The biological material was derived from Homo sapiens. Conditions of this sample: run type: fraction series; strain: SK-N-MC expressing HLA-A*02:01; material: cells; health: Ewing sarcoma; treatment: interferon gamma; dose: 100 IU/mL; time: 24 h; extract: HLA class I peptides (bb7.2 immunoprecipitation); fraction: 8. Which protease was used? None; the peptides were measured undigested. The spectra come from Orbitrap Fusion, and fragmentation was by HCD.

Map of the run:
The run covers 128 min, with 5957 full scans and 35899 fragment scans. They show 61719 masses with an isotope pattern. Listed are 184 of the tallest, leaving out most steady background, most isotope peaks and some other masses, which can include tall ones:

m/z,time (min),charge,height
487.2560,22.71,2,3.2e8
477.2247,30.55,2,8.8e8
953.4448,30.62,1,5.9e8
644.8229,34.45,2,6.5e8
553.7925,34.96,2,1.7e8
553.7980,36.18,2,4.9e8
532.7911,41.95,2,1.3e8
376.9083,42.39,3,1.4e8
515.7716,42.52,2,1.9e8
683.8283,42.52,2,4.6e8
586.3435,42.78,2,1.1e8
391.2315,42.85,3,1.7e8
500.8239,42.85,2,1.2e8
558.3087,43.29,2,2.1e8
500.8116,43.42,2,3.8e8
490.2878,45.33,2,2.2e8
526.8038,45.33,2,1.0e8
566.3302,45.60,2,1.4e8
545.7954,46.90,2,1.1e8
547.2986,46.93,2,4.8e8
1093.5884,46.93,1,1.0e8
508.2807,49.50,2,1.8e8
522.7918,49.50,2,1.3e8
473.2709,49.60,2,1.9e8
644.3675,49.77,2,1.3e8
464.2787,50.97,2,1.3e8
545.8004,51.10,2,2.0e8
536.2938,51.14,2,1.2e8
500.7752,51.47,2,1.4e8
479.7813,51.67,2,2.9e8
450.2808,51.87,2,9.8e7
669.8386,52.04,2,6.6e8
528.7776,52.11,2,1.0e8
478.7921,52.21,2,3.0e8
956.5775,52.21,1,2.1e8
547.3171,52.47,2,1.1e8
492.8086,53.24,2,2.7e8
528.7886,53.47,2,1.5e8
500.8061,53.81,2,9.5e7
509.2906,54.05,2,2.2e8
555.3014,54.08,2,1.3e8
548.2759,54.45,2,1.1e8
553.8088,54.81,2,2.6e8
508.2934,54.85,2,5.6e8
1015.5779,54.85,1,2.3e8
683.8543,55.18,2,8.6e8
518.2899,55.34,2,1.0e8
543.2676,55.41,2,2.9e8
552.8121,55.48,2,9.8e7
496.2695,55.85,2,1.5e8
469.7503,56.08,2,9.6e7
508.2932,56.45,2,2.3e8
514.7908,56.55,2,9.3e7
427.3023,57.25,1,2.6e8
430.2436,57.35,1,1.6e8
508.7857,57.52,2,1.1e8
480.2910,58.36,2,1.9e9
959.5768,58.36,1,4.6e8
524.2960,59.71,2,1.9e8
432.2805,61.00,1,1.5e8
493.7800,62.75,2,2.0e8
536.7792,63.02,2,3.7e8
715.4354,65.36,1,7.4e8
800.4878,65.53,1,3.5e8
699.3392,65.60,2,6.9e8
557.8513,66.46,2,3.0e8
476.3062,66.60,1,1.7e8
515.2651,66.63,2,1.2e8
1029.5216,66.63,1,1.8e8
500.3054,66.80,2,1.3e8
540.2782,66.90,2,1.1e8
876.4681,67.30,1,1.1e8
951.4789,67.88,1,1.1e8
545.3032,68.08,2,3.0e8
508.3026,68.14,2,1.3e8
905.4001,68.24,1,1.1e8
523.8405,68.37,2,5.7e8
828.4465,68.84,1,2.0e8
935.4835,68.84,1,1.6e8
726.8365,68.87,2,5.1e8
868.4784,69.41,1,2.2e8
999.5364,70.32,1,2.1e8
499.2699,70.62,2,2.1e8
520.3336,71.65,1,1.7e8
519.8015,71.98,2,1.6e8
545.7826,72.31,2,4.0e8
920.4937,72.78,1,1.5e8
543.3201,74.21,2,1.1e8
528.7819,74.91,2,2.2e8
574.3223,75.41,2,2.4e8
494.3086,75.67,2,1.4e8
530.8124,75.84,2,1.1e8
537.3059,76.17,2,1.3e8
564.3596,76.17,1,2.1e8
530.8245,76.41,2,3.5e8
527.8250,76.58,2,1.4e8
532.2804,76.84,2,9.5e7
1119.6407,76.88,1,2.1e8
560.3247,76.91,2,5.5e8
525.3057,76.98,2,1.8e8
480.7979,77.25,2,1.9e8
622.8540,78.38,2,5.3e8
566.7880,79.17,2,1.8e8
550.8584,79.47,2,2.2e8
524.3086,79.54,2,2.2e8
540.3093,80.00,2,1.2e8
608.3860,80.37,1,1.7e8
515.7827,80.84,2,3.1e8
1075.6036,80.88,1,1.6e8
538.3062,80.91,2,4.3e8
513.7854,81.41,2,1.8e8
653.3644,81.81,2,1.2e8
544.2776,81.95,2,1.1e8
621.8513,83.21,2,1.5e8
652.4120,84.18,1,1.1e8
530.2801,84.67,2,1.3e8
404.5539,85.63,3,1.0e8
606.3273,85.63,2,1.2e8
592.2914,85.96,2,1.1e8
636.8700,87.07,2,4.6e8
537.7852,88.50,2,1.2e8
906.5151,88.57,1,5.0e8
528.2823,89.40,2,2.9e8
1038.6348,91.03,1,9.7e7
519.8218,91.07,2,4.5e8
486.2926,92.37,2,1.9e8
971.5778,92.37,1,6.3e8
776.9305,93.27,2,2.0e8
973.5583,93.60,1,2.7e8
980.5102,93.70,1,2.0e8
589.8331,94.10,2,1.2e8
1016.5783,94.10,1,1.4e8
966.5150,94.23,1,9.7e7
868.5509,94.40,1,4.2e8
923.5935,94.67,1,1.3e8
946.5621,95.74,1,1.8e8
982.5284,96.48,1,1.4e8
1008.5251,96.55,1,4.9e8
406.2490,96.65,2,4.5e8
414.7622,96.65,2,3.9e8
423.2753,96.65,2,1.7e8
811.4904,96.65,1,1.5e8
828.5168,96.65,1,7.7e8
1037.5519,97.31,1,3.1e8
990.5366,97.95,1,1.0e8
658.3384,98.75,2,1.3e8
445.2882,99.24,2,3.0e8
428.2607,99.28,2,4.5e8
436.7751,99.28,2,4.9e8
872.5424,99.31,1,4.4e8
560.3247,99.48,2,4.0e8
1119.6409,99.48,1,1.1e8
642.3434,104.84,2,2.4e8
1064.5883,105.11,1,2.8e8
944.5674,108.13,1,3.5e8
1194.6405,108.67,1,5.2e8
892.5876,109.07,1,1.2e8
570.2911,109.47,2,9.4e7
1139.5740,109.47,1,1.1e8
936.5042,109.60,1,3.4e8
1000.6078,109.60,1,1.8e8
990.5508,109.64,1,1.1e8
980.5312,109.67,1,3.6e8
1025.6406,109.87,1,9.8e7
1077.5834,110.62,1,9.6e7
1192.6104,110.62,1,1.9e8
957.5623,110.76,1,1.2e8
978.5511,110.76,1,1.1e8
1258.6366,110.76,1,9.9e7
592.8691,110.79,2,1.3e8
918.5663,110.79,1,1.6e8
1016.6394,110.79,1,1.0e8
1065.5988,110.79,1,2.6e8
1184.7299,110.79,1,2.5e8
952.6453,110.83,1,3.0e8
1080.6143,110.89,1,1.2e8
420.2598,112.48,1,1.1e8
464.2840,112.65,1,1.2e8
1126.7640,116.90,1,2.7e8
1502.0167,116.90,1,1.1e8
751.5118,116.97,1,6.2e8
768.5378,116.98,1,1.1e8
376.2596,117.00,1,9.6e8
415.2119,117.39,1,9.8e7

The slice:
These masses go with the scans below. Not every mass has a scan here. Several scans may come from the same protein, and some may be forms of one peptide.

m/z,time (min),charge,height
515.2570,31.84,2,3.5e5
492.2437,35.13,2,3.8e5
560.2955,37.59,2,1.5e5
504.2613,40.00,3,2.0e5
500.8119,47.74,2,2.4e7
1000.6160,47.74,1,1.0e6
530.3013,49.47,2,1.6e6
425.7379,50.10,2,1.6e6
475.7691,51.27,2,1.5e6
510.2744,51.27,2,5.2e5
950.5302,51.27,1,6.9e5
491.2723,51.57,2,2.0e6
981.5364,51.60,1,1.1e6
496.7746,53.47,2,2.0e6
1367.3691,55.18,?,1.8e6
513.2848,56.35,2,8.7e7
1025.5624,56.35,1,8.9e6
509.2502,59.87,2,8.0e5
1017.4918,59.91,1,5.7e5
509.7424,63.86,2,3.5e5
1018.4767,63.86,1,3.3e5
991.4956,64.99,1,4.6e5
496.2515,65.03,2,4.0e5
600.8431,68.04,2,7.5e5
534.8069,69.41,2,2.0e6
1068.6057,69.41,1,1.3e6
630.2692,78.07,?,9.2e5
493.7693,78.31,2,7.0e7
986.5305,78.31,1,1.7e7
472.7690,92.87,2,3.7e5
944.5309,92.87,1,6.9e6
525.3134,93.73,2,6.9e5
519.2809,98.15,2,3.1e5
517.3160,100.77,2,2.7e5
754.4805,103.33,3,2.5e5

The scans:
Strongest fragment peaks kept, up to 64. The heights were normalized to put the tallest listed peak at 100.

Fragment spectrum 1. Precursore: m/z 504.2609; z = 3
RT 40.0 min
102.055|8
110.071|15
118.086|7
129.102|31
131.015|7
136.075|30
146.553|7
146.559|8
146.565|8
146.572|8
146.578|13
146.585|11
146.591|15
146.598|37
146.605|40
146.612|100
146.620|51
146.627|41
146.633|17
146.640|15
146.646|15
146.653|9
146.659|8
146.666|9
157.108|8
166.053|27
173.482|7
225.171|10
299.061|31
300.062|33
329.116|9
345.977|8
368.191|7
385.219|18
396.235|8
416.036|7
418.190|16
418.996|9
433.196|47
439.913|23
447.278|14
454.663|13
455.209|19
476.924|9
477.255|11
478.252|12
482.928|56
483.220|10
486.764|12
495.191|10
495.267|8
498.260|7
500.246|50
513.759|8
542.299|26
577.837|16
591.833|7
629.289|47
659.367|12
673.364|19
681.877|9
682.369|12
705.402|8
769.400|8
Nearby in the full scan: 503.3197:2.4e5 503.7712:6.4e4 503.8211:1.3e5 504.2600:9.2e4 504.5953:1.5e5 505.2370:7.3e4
Proposed peptide: RLDDEIGRKVYM[+15.9949] (0.99)
Protein: TBC1 domain family member 31 (TBC1D31, Q96DN5)
Marked peaks: 102.055 = imm(E) | 136.075 = imm(Y) | 166.053 = y1 | 329.116 = y2 | 368.191 = b3-NH3 | 385.219 = b3 | 478.252 = b8++ | 482.928 = p-CH4SO+++ | 483.220 = b4-NH3 | 498.260 = p-H2O+++ | 500.246 = b4 | 542.299 = b9++ | 591.833 = b10++ | 629.289 = b5 | 673.364 = b11++ | 705.402 = y6-CH4SO | 769.400 = y6

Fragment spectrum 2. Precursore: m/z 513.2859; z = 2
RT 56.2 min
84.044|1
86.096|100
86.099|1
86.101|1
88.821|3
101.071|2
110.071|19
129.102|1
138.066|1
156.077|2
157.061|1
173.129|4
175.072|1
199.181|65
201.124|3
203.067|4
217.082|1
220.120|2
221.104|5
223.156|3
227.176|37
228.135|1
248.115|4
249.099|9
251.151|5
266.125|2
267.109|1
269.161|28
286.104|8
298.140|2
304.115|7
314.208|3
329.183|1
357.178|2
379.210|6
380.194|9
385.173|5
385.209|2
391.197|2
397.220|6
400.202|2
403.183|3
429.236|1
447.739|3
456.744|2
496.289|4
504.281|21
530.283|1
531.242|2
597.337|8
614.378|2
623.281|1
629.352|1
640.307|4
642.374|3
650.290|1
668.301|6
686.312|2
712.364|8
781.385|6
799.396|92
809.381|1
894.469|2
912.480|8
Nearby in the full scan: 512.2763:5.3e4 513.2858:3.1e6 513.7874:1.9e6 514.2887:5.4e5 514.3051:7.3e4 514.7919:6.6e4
Proposed peptide: LLSDTVQHL (0.99)
Protein: Signal transducer and activator of transcription 6 (STAT6, P42226)
Marked peaks: 84.044 = imm(Q-NH3) | 86.096 = imm(L/I) | 101.071 = imm(Q) | 110.071 = imm(H) | 173.129 = int LS-CO | 175.072 = int SD-CO | 199.181 = a2 | 201.124 = int LS | 203.067 = int SD | 217.082 = int DT | 227.176 = b2 | 228.135 = int VQ | 251.151 = y2-H2O | 266.125 = int QH | 269.161 = y2 | 286.104 = int SDT-H2O | 304.115 = int SDT | 314.208 = b3 | 329.183 = int TVQ | 379.210 = y3-H2O | 380.194 = y3-NH3 | 391.197 = y7-H2O++ | 397.220 = y3 | 400.202 = y7++ | 403.183 = int SDTV | 429.236 = b4 | 447.739 = b8++ | 456.744 = y8++ | 496.289 = y4 | 504.281 = p-H2O++ | 530.283 = b5 | 597.337 = y5 | 629.352 = b6 | 712.364 = y6 | 781.385 = y7-H2O | 799.396 = y7 | 894.469 = b8 | 912.480 = y8

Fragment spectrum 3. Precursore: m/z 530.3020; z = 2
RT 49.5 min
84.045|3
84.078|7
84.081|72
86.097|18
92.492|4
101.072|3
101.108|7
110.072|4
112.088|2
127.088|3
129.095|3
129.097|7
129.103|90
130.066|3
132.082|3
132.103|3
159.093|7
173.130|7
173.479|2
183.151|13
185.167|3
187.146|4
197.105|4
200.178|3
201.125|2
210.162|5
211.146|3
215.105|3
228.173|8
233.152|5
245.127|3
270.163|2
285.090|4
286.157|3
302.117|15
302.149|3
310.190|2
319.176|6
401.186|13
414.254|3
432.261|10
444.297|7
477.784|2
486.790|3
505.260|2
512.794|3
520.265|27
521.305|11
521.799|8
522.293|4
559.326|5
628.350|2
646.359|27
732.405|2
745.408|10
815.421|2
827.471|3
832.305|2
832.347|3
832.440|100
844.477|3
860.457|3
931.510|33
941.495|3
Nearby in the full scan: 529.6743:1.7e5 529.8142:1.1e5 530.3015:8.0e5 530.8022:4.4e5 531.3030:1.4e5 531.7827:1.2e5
Proposed peptide: KVWDVIGRS (0.99)
Protein: Copper chaperone for superoxide dismutase (CCS, O14618)
Marked peaks: 84.081 = imm(K-NH3) | 86.097 = imm(L/I) | 101.108 = a1 | 112.088 = imm(R-NH3) | 159.093 = imm(W) | 200.178 = a2 | 210.162 = b2-H2O | 211.146 = b2-NH3 | 215.105 = int DV | 228.173 = b2 | 245.127 = y2-NH3 | 286.157 = int VW | 302.117 = int WD | 302.149 = y3-NH3 | 319.176 = y3 | 401.186 = int VWD | 414.254 = b3 | 432.261 = y4 | 477.784 = b8++ | 521.305 = p-H2O++ | 521.799 = p-NH3++ | 628.350 = b5 | 646.359 = y6 | 815.421 = y7-NH3 | 832.440 = y7 | 931.510 = y8

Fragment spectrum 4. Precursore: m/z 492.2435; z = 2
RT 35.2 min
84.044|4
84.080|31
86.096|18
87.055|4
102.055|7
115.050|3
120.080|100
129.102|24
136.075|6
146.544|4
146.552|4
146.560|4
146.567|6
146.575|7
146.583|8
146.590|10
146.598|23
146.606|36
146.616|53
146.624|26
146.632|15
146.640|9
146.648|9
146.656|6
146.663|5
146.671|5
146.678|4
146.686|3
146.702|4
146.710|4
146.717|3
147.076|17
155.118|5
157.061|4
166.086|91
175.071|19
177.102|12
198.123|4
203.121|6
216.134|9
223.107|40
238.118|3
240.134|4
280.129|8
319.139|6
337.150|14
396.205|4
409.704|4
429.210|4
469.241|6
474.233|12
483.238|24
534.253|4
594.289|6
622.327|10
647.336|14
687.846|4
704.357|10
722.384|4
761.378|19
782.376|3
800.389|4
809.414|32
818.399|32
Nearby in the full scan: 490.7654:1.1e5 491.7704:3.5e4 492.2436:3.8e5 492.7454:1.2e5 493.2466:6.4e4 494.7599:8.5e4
Proposed peptide: SSSKGSLGGGF (0.99)
Protein: Keratin, type I cytoskeletal 10 (KRT10, P13645) (or a close relative), a common contaminant
Marked peaks: 84.080 = imm(K-NH3) | 86.096 = imm(L/I) | 87.055 = int GG-CO | 115.050 = int GG | 120.080 = imm(F) | 147.076 = a2 | 157.061 = b2-H2O | 166.086 = y1 | 175.071 = b2 | 198.123 = int SK-H2O | 216.134 = int SK | 223.107 = y2 | 280.129 = y3 | 319.139 = y4-H2O | 337.150 = y4 | 396.205 = y9-H2O++ | 409.704 = b10++ | 429.210 = b5-H2O | 483.238 = p-H2O++ | 534.253 = b6 | 594.289 = y7 | 647.336 = b7 | 704.357 = b8 | 722.384 = y8 | 761.378 = b9 | 800.389 = b10-H2O | 809.414 = y9 | 818.399 = b10

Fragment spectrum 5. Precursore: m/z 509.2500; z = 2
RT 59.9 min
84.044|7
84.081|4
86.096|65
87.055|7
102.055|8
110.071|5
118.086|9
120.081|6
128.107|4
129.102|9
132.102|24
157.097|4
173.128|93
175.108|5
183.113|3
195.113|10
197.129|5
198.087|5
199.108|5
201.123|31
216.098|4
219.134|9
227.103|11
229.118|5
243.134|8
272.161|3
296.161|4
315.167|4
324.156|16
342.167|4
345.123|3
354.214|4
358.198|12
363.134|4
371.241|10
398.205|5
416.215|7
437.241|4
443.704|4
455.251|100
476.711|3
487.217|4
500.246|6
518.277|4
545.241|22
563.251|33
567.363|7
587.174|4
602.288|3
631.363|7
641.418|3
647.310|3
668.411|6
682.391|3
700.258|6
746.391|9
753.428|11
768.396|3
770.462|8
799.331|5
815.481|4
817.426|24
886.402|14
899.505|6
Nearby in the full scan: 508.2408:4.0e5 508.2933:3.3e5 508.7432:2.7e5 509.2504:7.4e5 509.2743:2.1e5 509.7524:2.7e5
Proposed peptide: SINTM[+15.9949]PPEI (0.99)
Protein: KAT8 regulatory NSL complex subunit 1 (KANSL1, Q7Z3B3)
Marked peaks: 84.044 = imm(E-H2O) | 86.096 = imm(L/I) | 87.055 = imm(N) | 102.055 = imm(E) | 132.102 = y1 | 173.128 = a2 | 183.113 = b2-H2O | 195.113 = int PP | 198.087 = int NT-H2O | 199.108 = int PE-CO | 201.123 = b2 | 216.098 = int NT | 227.103 = int PE | 243.134 = y2-H2O | 315.167 = b3 | 324.156 = int PPE | 345.123 = int NTM[+15.9949]-H2O | 358.198 = y3 | 363.134 = int NTM[+15.9949] | 398.205 = b4-H2O | 416.215 = b4 | 437.241 = y4-H2O | 455.251 = y4 | 500.246 = p-H2O++ | 545.241 = b5-H2O | 563.251 = b5 | 602.288 = y5 | 886.402 = b8
Likely co-fragmented peptide: SLADLM[+15.9949]PRV/2 at m/z 509.27, with 118.086 = y1 | 272.161 = b3 | 371.241 = y3 | 518.277 = y4 | 631.363 = y5 | 647.310 = b6 | 746.391 = y6 | 817.426 = y7

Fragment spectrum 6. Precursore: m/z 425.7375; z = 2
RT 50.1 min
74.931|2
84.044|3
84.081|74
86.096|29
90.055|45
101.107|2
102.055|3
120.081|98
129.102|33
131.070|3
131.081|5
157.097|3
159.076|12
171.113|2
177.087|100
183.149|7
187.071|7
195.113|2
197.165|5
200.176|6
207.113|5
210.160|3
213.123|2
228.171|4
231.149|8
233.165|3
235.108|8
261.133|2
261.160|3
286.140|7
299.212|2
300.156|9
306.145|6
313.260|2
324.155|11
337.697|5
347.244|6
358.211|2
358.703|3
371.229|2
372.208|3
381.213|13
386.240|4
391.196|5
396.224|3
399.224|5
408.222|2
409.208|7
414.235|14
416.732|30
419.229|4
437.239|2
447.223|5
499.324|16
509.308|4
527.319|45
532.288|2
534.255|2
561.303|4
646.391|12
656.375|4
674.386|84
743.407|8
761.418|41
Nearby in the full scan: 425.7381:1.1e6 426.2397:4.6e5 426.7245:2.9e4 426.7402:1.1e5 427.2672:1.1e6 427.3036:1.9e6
Proposed peptide: KVGEIFSA (0.70); KGLDIFSA (0.15)
Another sequence also explains some of the peaks.
Protein: BPTF-associated chromatin complex component 1 (BACC1, Q8IXM2), if the peptide is right
Marked peaks for the first candidate: 84.044 = imm(E-H2O) | 84.081 = imm(K-NH3) | 86.096 = imm(L/I) | 90.055 = y1 | 101.107 = a1 | 102.055 = imm(E) | 120.081 = imm(F) | 129.102 = int VG-CO | 157.097 = int VG | 159.076 = y2-H2O | 177.087 = y2 | 187.071 = int GE | 200.176 = a2 | 207.113 = int FS-CO | 210.160 = b2-H2O | 228.171 = b2 | 233.165 = int IF-CO | 235.108 = int FS | 261.160 = int IF | 286.140 = int VGE | 300.156 = int GEI | 306.145 = y3-H2O | 324.155 = y3 | 337.697 = b6++ | 372.208 = b7-H2O++ | 381.213 = b7++ | 386.240 = a4 | 396.224 = b4-H2O | 399.224 = int VGEI | 414.235 = b4 | 416.732 = p-H2O++ | 419.229 = y4-H2O | 437.239 = y4 | 447.223 = int GEIF | 499.324 = a5 | 509.308 = b5-H2O | 527.319 = b5 | 646.391 = a6 | 656.375 = b6-H2O | 674.386 = b6 | 743.407 = b7-H2O | 761.418 = b7

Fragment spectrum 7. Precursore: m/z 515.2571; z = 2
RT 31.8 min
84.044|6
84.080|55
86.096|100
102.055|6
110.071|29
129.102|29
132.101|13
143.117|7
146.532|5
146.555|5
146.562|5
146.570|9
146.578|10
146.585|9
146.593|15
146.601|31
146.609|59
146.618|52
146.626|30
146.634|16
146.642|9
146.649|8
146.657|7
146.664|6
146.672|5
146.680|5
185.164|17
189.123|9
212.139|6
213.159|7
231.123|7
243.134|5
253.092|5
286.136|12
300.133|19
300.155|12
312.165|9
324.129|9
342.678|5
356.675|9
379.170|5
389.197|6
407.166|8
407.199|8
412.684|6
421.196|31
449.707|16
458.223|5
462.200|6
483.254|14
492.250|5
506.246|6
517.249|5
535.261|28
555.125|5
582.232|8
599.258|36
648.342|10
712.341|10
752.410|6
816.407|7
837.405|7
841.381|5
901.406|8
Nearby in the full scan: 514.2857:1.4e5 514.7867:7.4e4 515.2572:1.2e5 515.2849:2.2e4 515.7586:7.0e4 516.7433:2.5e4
Proposed peptide: KM[+15.9949]ADHLEGL (0.99)
Protein: PAX3- and PAX7-binding protein 1 (PAXBP1, Q9Y5B6)
Marked peaks: 84.044 = imm(E-H2O) | 84.080 = imm(K-NH3) | 86.096 = imm(L/I) | 102.055 = imm(E) | 110.071 = imm(H) | 132.101 = y1 | 189.123 = y2 | 212.139 = b2-CH4SO | 300.133 = b5++ | 300.155 = y3-H2O | 324.129 = int ADH | 356.675 = b6++ | 412.684 = b7-NH3++ | 421.196 = b7++ | 449.707 = b8++ | 462.200 = b4 | 483.254 = p-CH4SO++ | 506.246 = p-H2O++ | 535.261 = b5-CH4SO | 582.232 = b5-NH3 | 599.258 = b5 | 648.342 = b6-CH4SO | 712.341 = b6 | 837.405 = y8-CH4SO | 841.381 = b7 | 901.406 = y8

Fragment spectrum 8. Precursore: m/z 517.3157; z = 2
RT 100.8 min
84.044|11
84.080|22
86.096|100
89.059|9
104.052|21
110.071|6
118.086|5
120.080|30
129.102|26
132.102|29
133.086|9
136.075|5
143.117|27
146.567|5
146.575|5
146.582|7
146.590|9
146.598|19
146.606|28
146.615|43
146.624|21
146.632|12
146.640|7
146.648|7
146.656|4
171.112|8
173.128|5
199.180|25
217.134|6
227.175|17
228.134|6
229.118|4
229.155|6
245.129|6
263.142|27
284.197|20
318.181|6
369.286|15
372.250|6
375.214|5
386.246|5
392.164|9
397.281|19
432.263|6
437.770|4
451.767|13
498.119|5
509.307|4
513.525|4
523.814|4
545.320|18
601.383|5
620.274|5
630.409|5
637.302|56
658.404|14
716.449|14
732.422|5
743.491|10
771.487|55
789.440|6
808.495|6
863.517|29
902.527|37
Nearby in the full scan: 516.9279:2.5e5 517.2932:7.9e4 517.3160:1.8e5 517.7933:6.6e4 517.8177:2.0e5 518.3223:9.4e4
Proposed peptide: GLFARIIMI (0.99)
Protein: Solute carrier family 25 member 3 (SLC25A3, Q00325)
Marked peaks: 86.096 = imm(L/I) | 104.052 = imm(M) | 120.080 = imm(F) | 132.102 = y1 | 143.117 = a2 | 171.112 = b2 | 199.180 = int II-CO | 227.175 = int II | 263.142 = y2 | 318.181 = b3 | 375.214 = int FAR | 386.246 = b7++ | 432.263 = y7++ | 451.767 = b8++ | 545.320 = b5 | 630.409 = a6 | 658.404 = b6 | 716.449 = y6 | 743.491 = a7 | 771.487 = b7 | 863.517 = y7 | 902.527 = b8

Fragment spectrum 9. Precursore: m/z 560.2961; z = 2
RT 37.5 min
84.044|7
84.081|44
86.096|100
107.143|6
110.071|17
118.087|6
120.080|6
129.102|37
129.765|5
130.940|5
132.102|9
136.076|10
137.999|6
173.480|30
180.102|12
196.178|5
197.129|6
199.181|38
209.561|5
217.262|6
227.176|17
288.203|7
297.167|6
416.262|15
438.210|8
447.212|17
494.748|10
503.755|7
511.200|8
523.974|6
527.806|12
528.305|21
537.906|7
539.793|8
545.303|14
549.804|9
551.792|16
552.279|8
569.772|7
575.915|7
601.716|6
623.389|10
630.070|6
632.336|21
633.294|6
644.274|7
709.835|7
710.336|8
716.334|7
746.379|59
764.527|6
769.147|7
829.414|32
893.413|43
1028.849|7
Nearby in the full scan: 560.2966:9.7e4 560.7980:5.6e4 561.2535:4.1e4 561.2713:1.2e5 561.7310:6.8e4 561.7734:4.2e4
Proposed peptide: LLM[+15.9949]NSEQRI (0.99)
Protein: Guided entry of tail-anchored proteins factor CAMLG (CAMLG, P49069)
Marked peaks: 84.044 = imm(E-H2O) | 86.096 = imm(L/I) | 132.102 = y1 | 199.181 = a2 | 227.176 = b2 | 288.203 = y2 | 416.262 = y3 | 438.210 = y7-H2O++ | 447.212 = y7++ | 494.748 = b8++ | 503.755 = y8++ | 545.303 = y4 | 632.336 = y5 | 746.379 = y6 | 829.414 = y7-CH4SO | 893.413 = y7

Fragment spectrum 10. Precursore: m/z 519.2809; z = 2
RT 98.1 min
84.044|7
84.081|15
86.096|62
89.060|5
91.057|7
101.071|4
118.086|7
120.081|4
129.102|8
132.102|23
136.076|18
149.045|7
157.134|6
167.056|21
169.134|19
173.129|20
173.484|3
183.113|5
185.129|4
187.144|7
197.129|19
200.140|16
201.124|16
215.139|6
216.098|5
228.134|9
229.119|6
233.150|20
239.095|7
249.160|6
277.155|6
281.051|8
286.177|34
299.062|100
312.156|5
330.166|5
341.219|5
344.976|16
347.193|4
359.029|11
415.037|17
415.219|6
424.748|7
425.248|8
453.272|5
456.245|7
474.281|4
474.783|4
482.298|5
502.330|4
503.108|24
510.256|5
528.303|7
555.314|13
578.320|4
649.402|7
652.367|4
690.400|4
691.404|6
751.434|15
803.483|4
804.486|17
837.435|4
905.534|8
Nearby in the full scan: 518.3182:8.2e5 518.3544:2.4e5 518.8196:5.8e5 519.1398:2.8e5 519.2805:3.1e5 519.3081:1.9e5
Proposed peptide: VDISLYNTL (0.35); SLVDIYSQL (0.25); LSVDLYSGAL (0.25)
Another sequence also explains some of the peaks.
Marked peaks for the first candidate: 86.096 = imm(L/I) | 132.102 = y1 | 136.076 = imm(Y) | 215.139 = y2-H2O | 233.150 = y2 | 330.166 = y3-NH3 | 347.193 = y3 | 415.219 = b4 | 510.256 = y4 | 528.303 = b5
Likely co-fragmented peptide: NLLDVPVPVA/2 at m/z 518.81, with 228.134 = b2 | 286.177 = y3 | 341.219 = b3 | 456.245 = b4 | 482.298 = y5 | 555.314 = b5 | 652.367 = b6 | 751.434 = b7

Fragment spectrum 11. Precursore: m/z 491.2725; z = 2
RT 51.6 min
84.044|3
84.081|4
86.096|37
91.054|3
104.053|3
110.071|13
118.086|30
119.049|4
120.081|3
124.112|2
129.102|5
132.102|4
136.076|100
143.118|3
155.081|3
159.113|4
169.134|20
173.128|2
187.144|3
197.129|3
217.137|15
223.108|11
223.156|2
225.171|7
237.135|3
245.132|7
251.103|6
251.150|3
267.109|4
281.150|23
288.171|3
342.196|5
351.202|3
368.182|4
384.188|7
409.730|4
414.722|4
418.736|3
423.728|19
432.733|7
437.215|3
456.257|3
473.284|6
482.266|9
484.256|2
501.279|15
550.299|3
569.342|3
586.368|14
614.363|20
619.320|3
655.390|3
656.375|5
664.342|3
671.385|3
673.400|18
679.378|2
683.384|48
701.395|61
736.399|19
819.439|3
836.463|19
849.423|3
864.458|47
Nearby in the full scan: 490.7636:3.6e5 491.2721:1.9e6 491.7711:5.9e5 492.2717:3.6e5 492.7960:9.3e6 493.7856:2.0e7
Proposed peptide: RIGSSLSYV (0.98)
Protein: Ubiquitin carboxyl-terminal hydrolase 32 (USP32, Q8NFA0)
Marked peaks: 86.096 = imm(L/I) | 118.086 = y1 | 136.076 = imm(Y) | 223.108 = int SY-CO | 251.103 = int SY | 281.150 = y2 | 342.196 = b7-H2O++ | 351.202 = b7++ | 368.182 = y3 | 423.728 = b8-H2O++ | 432.733 = b8++ | 473.284 = a5 | 482.266 = p-H2O++ | 484.256 = b5-NH3 | 501.279 = b5 | 586.368 = a6 | 614.363 = b6 | 673.400 = a7 | 683.384 = b7-H2O | 701.395 = b7 | 836.463 = a8 | 864.458 = b8

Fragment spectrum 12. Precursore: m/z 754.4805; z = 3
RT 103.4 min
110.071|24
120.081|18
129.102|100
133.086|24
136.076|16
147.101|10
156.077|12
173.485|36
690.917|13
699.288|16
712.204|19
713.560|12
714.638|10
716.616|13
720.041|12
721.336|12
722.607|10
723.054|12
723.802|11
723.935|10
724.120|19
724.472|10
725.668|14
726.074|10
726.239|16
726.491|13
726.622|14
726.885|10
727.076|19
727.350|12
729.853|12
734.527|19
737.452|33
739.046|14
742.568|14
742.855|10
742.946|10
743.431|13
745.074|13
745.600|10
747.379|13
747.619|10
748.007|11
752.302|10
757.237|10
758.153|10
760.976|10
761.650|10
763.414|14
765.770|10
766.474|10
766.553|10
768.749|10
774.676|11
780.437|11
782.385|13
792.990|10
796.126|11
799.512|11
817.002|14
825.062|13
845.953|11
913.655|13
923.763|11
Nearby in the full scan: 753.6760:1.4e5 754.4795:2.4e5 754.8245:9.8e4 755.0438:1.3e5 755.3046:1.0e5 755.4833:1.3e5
Proposed peptide: no peptide assigned

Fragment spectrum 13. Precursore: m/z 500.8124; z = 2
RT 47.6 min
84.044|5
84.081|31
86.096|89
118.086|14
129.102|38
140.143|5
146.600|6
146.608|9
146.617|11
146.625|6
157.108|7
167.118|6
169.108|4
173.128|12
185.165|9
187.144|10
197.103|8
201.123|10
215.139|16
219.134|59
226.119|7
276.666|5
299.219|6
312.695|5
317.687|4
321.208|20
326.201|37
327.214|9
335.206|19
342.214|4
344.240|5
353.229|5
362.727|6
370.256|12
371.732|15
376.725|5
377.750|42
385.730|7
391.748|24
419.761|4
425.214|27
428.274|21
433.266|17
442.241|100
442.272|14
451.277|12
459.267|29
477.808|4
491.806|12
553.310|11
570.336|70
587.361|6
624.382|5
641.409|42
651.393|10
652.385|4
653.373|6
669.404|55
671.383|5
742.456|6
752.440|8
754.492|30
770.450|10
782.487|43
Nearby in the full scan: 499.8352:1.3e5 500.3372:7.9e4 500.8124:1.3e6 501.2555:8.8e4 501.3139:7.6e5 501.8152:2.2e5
Proposed peptide: RGLDKVITV (0.99)
Protein: Maternal embryonic leucine zipper kinase (MELK, Q14680)
Marked peaks: 84.081 = imm(K-NH3) | 86.096 = imm(L/I) | 118.086 = y1 | 187.144 = int IT-CO | 197.103 = b2-NH3 | 201.123 = y2-H2O | 215.139 = int IT | 219.134 = y2 | 276.666 = b5-H2O++ | 299.219 = a3 | 326.201 = b6-H2O++ | 327.214 = b3 | 335.206 = b6++ | 391.748 = b7++ | 425.214 = b4-NH3 | 433.266 = b8-H2O++ | 442.241 = b4 | 442.272 = b8++ | 491.806 = p-H2O++ | 553.310 = b5-NH3 | 570.336 = b5 | 641.409 = a6 | 651.393 = b6-H2O | 669.404 = b6 | 754.492 = a7 | 782.487 = b7

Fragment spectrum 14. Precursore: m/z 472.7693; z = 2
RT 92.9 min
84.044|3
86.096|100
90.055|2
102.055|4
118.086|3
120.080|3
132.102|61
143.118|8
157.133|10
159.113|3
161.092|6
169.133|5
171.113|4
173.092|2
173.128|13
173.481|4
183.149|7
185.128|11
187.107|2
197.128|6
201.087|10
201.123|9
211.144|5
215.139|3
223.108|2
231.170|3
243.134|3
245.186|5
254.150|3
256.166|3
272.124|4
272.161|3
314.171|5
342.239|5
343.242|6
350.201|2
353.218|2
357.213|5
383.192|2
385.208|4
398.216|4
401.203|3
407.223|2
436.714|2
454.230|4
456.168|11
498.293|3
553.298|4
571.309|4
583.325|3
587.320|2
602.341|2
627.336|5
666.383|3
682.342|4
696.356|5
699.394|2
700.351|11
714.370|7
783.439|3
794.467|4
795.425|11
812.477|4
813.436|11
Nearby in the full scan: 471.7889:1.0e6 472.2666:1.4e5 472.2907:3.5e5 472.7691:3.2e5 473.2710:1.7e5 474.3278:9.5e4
Proposed peptide: ALAELESVL (0.90); LEAALTDVL (0.10)
Another sequence also explains some of the peaks.
Protein: MAD2L1-binding protein (MAD2L1BP, Q15013)
Marked peaks for the first candidate: 84.044 = imm(E-H2O) | 86.096 = imm(L/I) | 102.055 = imm(E) | 132.102 = y1 | 157.133 = a2 | 159.113 = int SV-CO | 173.092 = int AE-CO | 185.128 = b2 | 187.107 = int SV | 201.087 = int AE | 215.139 = int EL-CO | 231.170 = y2 | 243.134 = int EL | 256.166 = b3 | 314.171 = int LAE | 357.213 = a4 | 385.208 = b4 | 498.293 = b5 | 627.336 = b6 | 696.356 = b7-H2O | 714.370 = b7 | 795.425 = b8-H2O | 813.436 = b8
Likely co-fragmented peptide: SLAEAVEIL/2 at m/z 472.77, with 201.123 = b2 | 245.186 = y2 | 272.161 = b3 | 401.203 = b4 | 571.309 = b6 | 700.351 = b7

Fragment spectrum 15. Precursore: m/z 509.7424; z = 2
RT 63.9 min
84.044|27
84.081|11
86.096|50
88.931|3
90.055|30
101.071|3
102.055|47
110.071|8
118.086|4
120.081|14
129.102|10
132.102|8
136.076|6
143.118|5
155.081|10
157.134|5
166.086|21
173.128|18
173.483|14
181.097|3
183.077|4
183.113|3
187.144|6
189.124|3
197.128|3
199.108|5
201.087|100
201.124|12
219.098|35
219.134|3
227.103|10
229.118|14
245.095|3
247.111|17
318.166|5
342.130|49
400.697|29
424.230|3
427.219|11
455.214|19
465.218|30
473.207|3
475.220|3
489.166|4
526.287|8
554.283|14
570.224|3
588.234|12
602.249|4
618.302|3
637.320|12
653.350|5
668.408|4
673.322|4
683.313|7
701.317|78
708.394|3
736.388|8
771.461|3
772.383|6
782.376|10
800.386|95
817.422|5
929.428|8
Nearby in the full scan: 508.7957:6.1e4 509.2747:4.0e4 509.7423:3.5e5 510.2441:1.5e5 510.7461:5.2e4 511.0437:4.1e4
Proposed peptide: VM[+15.9949]PEDLVEA (0.99)
Protein: Peroxisomal multifunctional enzyme type 2 (HSD17B4, P51659)
Marked peaks: 84.044 = imm(E-H2O) | 86.096 = imm(L/I) | 90.055 = y1 | 102.055 = imm(E) | 183.113 = b2-CH4SO | 199.108 = int PE-CO | 201.087 = y2-H2O | 201.124 = int DL-CO | 219.098 = y2 | 227.103 = int PE | 229.118 = int DL | 245.095 = int M[+15.9949]P | 247.111 = b2 | 318.166 = y3 | 342.130 = int PED | 455.214 = int PEDL | 473.207 = b4 | 489.166 = int M[+15.9949]PED | 554.283 = int PEDLV | 570.224 = b5-H2O | 588.234 = b5 | 637.320 = b6-CH4SO | 673.322 = a6 | 683.313 = b6-H2O | 701.317 = b6 | 736.388 = b7-CH4SO | 782.376 = b7-H2O | 800.386 = b7 | 929.428 = b8

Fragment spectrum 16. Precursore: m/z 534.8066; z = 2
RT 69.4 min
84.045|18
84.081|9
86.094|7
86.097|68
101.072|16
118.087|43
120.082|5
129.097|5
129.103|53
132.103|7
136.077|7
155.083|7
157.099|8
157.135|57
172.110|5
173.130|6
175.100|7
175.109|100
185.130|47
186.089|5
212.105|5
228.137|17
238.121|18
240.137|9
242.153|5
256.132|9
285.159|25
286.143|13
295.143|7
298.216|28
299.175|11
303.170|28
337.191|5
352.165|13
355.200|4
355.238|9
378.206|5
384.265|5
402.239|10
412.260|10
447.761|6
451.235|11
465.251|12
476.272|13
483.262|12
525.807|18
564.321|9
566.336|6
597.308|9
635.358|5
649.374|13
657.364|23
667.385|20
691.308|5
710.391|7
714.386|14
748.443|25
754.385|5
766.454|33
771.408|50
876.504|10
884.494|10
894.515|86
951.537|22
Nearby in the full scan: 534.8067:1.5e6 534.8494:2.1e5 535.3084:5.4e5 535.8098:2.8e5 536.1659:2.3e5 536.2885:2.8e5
Proposed peptide: AILGGPGTVQGV (0.99)
Protein: Copper chaperone for superoxide dismutase (CCS, O14618)
Marked peaks: 84.045 = imm(Q-NH3) | 86.097 = imm(L/I) | 101.072 = imm(Q) | 118.087 = y1 | 155.083 = int GP | 157.099 = y2-H2O | 157.135 = a2 | 175.109 = y2 | 185.130 = b2 | 186.089 = int QG | 212.105 = int GGP | 228.137 = int VQ | 238.121 = int PGT-H2O | 256.132 = int PGT | 285.159 = y3-H2O | 286.143 = y3-NH3 | 298.216 = b3 | 303.170 = y3 | 355.200 = int PGTV | 355.238 = b4 | 384.265 = a5 | 402.239 = y4 | 412.260 = b5 | 483.262 = int PGTVQ | 525.807 = p-H2O++ | 566.336 = b7 | 649.374 = b8-H2O | 657.364 = y7 | 667.385 = b8 | 714.386 = y8 | 748.443 = b9-H2O | 754.385 = y9-NH3 | 766.454 = b9 | 771.408 = y9 | 876.504 = b10-H2O | 884.494 = y10 | 894.515 = b10 | 951.537 = b11

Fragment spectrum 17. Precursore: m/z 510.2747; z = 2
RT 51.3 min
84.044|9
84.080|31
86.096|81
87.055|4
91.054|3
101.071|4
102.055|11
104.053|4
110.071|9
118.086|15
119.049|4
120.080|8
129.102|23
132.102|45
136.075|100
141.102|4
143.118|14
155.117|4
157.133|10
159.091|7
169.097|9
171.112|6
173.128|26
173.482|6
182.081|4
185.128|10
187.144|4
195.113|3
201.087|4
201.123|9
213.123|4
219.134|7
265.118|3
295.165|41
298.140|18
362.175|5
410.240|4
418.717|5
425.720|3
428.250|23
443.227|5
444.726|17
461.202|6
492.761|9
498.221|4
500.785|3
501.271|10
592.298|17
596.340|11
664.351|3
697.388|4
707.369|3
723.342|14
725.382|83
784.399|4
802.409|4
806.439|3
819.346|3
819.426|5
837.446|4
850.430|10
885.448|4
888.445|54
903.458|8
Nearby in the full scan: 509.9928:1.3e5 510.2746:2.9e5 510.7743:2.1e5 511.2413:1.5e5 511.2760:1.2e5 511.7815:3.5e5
Proposed peptide: KVAEPAEYL (0.99)
Protein: Zinc finger protein 516 (ZNF516, Q92618)
Marked peaks: 84.044 = imm(E-H2O) | 84.080 = imm(K-NH3) | 86.096 = imm(L/I) | 102.055 = imm(E) | 132.102 = y1 | 136.075 = imm(Y) | 141.102 = int PA-CO | 169.097 = int PA | 201.087 = int AE | 295.165 = y2 | 298.140 = int AEP | 410.240 = b4-H2O | 428.250 = b4 | 444.726 = b8++ | 461.202 = int PAEY | 501.271 = p-H2O++ | 592.298 = y5 | 596.340 = b6 | 697.388 = a7 | 707.369 = b7-H2O | 725.382 = b7 | 888.445 = b8
Likely co-fragmented peptide: GLWKSETTV/2 at m/z 510.77, with 118.086 = y1 | 171.112 = b2 | 219.134 = y2 | 664.351 = y6 | 802.409 = b7 | 850.430 = y7 | 903.458 = b8

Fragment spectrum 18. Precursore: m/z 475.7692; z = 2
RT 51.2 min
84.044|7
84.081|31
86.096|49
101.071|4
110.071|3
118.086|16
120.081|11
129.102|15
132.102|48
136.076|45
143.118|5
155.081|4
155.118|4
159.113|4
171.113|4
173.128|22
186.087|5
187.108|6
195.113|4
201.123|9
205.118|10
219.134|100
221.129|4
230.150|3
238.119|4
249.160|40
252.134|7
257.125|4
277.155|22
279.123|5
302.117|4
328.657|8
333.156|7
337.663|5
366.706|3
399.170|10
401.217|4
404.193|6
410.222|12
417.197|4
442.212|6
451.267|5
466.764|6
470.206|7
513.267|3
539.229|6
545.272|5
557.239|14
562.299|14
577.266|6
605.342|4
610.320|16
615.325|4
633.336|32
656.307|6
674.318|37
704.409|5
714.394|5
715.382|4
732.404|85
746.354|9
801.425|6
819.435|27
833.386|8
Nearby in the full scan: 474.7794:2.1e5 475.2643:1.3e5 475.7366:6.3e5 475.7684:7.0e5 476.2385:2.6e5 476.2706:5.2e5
Proposed peptide: KTFGQAVSL (0.99)
Protein: Zinc finger protein 576 (ZNF576, Q9H609)
Marked peaks: 84.044 = imm(Q-NH3) | 84.081 = imm(K-NH3) | 86.096 = imm(L/I) | 101.071 = imm(Q) | 120.081 = imm(F) | 132.102 = y1 | 143.118 = int AV-CO | 159.113 = int VS-CO | 171.113 = int AV | 186.087 = int GQ | 187.108 = int VS | 201.123 = y2-H2O | 219.134 = y2 | 230.150 = b2 | 257.125 = int GQA | 333.156 = int FGQ | 366.706 = b7++ | 401.217 = b8-H2O++ | 404.193 = int FGQA | 410.222 = b8++ | 466.764 = p-H2O++ | 545.272 = b5-NH3 | 562.299 = b5 | 605.342 = a6 | 615.325 = b6-H2O | 633.336 = b6 | 704.409 = a7 | 714.394 = b7-H2O | 715.382 = b7-NH3 | 732.404 = b7 | 801.425 = b8-H2O | 819.435 = b8

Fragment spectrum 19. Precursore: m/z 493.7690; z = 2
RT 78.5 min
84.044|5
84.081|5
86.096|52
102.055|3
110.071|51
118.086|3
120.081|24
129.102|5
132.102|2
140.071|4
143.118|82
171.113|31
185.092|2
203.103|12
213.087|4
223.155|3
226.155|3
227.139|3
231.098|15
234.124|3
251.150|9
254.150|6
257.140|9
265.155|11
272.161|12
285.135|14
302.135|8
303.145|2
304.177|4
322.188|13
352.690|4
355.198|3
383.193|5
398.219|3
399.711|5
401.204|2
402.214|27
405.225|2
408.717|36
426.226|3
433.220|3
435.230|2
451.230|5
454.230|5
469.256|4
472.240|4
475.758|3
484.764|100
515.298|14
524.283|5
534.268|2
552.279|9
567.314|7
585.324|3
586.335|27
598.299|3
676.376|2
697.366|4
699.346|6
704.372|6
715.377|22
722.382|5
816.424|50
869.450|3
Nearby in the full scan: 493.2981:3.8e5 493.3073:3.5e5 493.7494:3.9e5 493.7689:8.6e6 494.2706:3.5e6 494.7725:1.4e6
Proposed peptide: GLTEALHFV (0.99)
Protein: Major centromere autoantigen B (CENPB, P07199)
Marked peaks: 84.044 = imm(E-H2O) | 86.096 = imm(L/I) | 102.055 = imm(E) | 110.071 = imm(H) | 118.086 = y1 | 120.081 = imm(F) | 143.118 = a2 | 171.113 = b2 | 203.103 = int TE-CO | 213.087 = int TE-H2O | 223.155 = int LH-CO | 231.098 = int TE | 251.150 = int LH | 254.150 = b3-H2O | 257.140 = int HF-CO | 265.155 = y2 | 272.161 = b3 | 285.135 = int HF | 302.135 = int TEA | 322.188 = int ALH | 352.690 = b7-H2O++ | 383.193 = b4-H2O | 398.219 = int LHF | 399.711 = y7-H2O++ | 401.204 = b4 | 402.214 = y3 | 408.717 = y7++ | 426.226 = b8-H2O++ | 435.230 = b8++ | 451.230 = int EALH | 454.230 = b5-H2O | 469.256 = int ALHF | 472.240 = b5 | 484.764 = p-H2O++ | 515.298 = y4 | 567.314 = b6-H2O | 585.324 = b6 | 586.335 = y5 | 697.366 = y6-H2O | 704.372 = b7-H2O | 715.377 = y6 | 722.382 = b7 | 816.424 = y7 | 869.450 = b8

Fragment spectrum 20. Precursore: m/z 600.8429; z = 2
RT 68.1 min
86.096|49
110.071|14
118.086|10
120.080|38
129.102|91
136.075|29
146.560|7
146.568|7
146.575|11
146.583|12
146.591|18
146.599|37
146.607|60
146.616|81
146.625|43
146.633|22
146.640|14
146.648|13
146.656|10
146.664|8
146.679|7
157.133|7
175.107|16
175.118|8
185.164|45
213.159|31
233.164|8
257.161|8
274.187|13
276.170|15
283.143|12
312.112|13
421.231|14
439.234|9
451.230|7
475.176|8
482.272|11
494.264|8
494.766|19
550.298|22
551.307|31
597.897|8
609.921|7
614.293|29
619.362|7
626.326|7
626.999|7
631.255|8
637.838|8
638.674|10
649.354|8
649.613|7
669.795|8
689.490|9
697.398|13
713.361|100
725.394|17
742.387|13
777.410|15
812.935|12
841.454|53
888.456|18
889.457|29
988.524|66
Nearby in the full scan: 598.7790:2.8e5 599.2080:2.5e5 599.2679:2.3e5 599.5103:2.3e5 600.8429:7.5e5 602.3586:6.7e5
Proposed peptide: unidentified

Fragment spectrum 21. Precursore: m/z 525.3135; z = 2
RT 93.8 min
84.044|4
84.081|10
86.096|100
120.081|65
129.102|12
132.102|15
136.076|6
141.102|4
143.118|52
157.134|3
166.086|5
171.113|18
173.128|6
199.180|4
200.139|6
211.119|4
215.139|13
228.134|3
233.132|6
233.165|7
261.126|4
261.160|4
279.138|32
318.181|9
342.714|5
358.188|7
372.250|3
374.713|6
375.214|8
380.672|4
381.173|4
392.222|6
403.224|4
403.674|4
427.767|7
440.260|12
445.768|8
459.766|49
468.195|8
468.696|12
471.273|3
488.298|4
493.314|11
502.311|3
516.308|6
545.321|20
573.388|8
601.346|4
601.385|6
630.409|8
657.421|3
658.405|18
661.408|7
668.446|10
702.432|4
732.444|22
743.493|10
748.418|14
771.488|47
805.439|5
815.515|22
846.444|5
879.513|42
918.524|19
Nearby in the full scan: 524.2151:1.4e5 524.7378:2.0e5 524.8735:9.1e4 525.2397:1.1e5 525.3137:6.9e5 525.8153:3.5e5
Relative to scan 8, the neutral mass is about 16.00 Da heavier. Recurring here: that scan's b2, b3, b5, b6, b7 and y1. Shifted by that mass, divided by the ion's charge: that scan's b8 to 918.524, b8++ to 459.766, y2 to 279.138, y6 to 732.444, y7 to 879.513.
Proposed peptide: GLFARIIM[+15.9949]I (0.99)
Protein: Solute carrier family 25 member 3 (SLC25A3, Q00325)
Marked peaks: 86.096 = imm(L/I) | 120.081 = imm(F) | 132.102 = y1 | 143.118 = a2 | 171.113 = b2 | 215.139 = y2-CH4SO | 233.165 = int LF-CO | 261.126 = y2-H2O | 261.160 = int LF | 279.138 = y2 | 318.181 = b3 | 375.214 = int FAR | 392.222 = y3 | 440.260 = y7++ | 459.766 = b8++ | 488.298 = int LFAR | 493.314 = p-CH4SO++ | 516.308 = p-H2O++ | 545.321 = b5 | 630.409 = a6 | 658.405 = b6 | 661.408 = y5 | 668.446 = y6-CH4SO | 732.444 = y6 | 743.493 = a7 | 771.488 = b7 | 815.515 = y7-CH4SO | 879.513 = y7 | 918.524 = b8

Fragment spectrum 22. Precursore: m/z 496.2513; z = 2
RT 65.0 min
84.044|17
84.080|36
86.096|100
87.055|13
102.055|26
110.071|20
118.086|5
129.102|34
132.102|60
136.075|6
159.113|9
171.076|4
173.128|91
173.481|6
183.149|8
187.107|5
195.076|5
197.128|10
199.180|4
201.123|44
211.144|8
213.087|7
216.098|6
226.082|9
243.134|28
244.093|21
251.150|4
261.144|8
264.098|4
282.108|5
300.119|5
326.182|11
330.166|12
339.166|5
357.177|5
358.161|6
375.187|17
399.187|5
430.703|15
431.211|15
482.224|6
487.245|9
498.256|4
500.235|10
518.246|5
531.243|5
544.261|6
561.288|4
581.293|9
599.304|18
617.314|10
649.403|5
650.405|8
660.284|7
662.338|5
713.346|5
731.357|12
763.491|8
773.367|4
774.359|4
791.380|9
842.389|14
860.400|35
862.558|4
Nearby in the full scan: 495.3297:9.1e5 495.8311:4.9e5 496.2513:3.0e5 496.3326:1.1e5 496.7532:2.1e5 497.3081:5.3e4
Proposed peptide: SLETSVNEL (0.99)
Protein: Early endosome antigen 1 (EEA1, Q15075)
Marked peaks: 84.044 = imm(E-H2O) | 86.096 = imm(L/I) | 87.055 = imm(N) | 102.055 = imm(E) | 132.102 = y1 | 159.113 = int SV-CO | 173.128 = a2 | 187.107 = int SV | 201.123 = b2 | 216.098 = int NE-CO | 226.082 = int NE-H2O | 243.134 = y2-H2O | 244.093 = int NE | 261.144 = y2 | 330.166 = b3 | 357.177 = y3-H2O | 358.161 = y3-NH3 | 375.187 = y3 | 431.211 = b4 | 487.245 = p-H2O++ | 500.235 = b5-H2O | 518.246 = b5 | 544.261 = y5-NH3 | 561.288 = y5 | 599.304 = b6-H2O | 617.314 = b6 | 662.338 = y6 | 713.346 = b7-H2O | 731.357 = b7 | 773.367 = y7-H2O | 774.359 = y7-NH3 | 791.380 = y7 | 842.389 = b8-H2O | 860.400 = b8

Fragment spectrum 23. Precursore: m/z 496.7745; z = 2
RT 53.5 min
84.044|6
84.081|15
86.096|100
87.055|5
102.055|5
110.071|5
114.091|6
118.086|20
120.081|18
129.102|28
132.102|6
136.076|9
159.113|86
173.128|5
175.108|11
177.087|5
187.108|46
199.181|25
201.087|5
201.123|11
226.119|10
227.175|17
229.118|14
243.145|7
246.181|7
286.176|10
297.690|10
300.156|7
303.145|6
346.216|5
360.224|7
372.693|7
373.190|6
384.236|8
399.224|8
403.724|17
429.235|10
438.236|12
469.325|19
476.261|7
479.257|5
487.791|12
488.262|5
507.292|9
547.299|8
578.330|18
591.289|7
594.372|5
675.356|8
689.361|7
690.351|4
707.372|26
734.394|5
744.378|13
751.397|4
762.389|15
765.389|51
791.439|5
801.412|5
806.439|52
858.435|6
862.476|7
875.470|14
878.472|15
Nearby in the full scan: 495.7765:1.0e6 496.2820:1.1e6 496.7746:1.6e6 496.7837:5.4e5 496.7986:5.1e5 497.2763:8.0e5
Proposed peptide: SVVEAFNKV (0.99)
Protein: Zinc finger protein 532 (ZNF532, Q9HCE3)
Marked peaks: 84.044 = imm(E-H2O) | 84.081 = imm(K-NH3) | 87.055 = imm(N) | 102.055 = imm(E) | 118.086 = y1 | 120.081 = imm(F) | 159.113 = a2 | 187.108 = b2 | 201.087 = int EA | 201.123 = int VE-CO | 229.118 = int VE | 243.145 = int NK | 246.181 = y2 | 286.176 = b3 | 300.156 = int VEA | 360.224 = y3 | 399.224 = int VVEA | 403.724 = y7++ | 438.236 = b8++ | 488.262 = p-NH3++ | 507.292 = y4 | 578.330 = y5 | 689.361 = y6-H2O | 690.351 = y6-NH3 | 707.372 = y6 | 806.439 = y7 | 858.435 = b8-NH3 | 875.470 = b8

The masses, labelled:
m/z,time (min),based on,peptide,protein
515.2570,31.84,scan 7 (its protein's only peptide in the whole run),KM[+15.9949]ADHLEGL,PAXBP1 (rests on one peptide)
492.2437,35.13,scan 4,SSSKGSLGGGF,"KRT10 (or a close relative), a contaminant"
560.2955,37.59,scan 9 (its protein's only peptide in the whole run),LLM[+15.9949]NSEQRI,CAMLG (rests on one peptide)
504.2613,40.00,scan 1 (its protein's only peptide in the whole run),RLDDEIGRKVYM[+15.9949],TBC1D31 (rests on one peptide)
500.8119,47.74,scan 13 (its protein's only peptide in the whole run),RGLDKVITV,MELK (rests on one peptide)
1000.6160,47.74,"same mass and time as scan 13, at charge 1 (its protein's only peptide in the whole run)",RGLDKVITV,MELK (rests on one peptide)
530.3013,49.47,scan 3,KVWDVIGRS,CCS
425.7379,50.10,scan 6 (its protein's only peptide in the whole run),KVGEIFSA (uncertain),"BACC1, if the peptide is right (rests on one peptide)"
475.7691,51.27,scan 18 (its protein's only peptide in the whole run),KTFGQAVSL,ZNF576 (rests on one peptide)
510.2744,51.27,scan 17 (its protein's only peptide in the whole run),KVAEPAEYL,ZNF516 (rests on one peptide)
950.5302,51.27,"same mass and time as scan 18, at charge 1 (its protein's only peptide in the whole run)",KTFGQAVSL,ZNF576 (rests on one peptide)
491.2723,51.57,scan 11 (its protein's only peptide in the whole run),RIGSSLSYV,USP32 (rests on one peptide)
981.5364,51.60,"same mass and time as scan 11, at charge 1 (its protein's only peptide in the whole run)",RIGSSLSYV,USP32 (rests on one peptide)
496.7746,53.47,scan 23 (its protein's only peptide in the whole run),SVVEAFNKV,ZNF532 (rests on one peptide)
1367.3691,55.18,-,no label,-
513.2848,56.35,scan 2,LLSDTVQHL,STAT6
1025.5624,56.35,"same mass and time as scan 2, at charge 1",LLSDTVQHL,STAT6
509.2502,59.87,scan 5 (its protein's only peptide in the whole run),SINTM[+15.9949]PPEI,KANSL1 (rests on one peptide)
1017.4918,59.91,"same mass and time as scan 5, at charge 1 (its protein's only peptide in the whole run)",SINTM[+15.9949]PPEI,KANSL1 (rests on one peptide)
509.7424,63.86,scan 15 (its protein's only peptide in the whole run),VM[+15.9949]PEDLVEA,HSD17B4 (rests on one peptide)
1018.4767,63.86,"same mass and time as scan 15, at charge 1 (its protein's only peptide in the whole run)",VM[+15.9949]PEDLVEA,HSD17B4 (rests on one peptide)
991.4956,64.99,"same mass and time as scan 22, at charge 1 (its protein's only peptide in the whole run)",SLETSVNEL,EEA1 (rests on one peptide)
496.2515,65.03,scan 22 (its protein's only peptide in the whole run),SLETSVNEL,EEA1 (rests on one peptide)
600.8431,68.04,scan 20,no label,-
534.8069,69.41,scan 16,AILGGPGTVQGV,CCS
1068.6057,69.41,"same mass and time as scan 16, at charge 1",AILGGPGTVQGV,CCS
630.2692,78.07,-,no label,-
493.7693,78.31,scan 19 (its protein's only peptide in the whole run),GLTEALHFV,CENPB (rests on one peptide)
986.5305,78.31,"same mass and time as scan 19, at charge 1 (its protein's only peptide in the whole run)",GLTEALHFV,CENPB (rests on one peptide)
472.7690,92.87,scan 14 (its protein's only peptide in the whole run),ALAELESVL,MAD2L1BP (rests on one peptide)
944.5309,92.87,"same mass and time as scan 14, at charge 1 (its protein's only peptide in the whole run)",ALAELESVL,MAD2L1BP (rests on one peptide)
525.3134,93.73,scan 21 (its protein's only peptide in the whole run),GLFARIIM[+15.9949]I,SLC25A3 (rests on one peptide)
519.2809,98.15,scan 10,VDISLYNTL (only a guess),-
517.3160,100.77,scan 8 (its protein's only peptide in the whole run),GLFARIIMI,SLC25A3 (rests on one peptide)
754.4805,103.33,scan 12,no label,-

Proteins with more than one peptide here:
- Scans 3 and 16: 2 peptides of Copper chaperone for superoxide dismutase (CCS, O14618). These scans cover residues 91-102 and 189-197 of its 274 residues.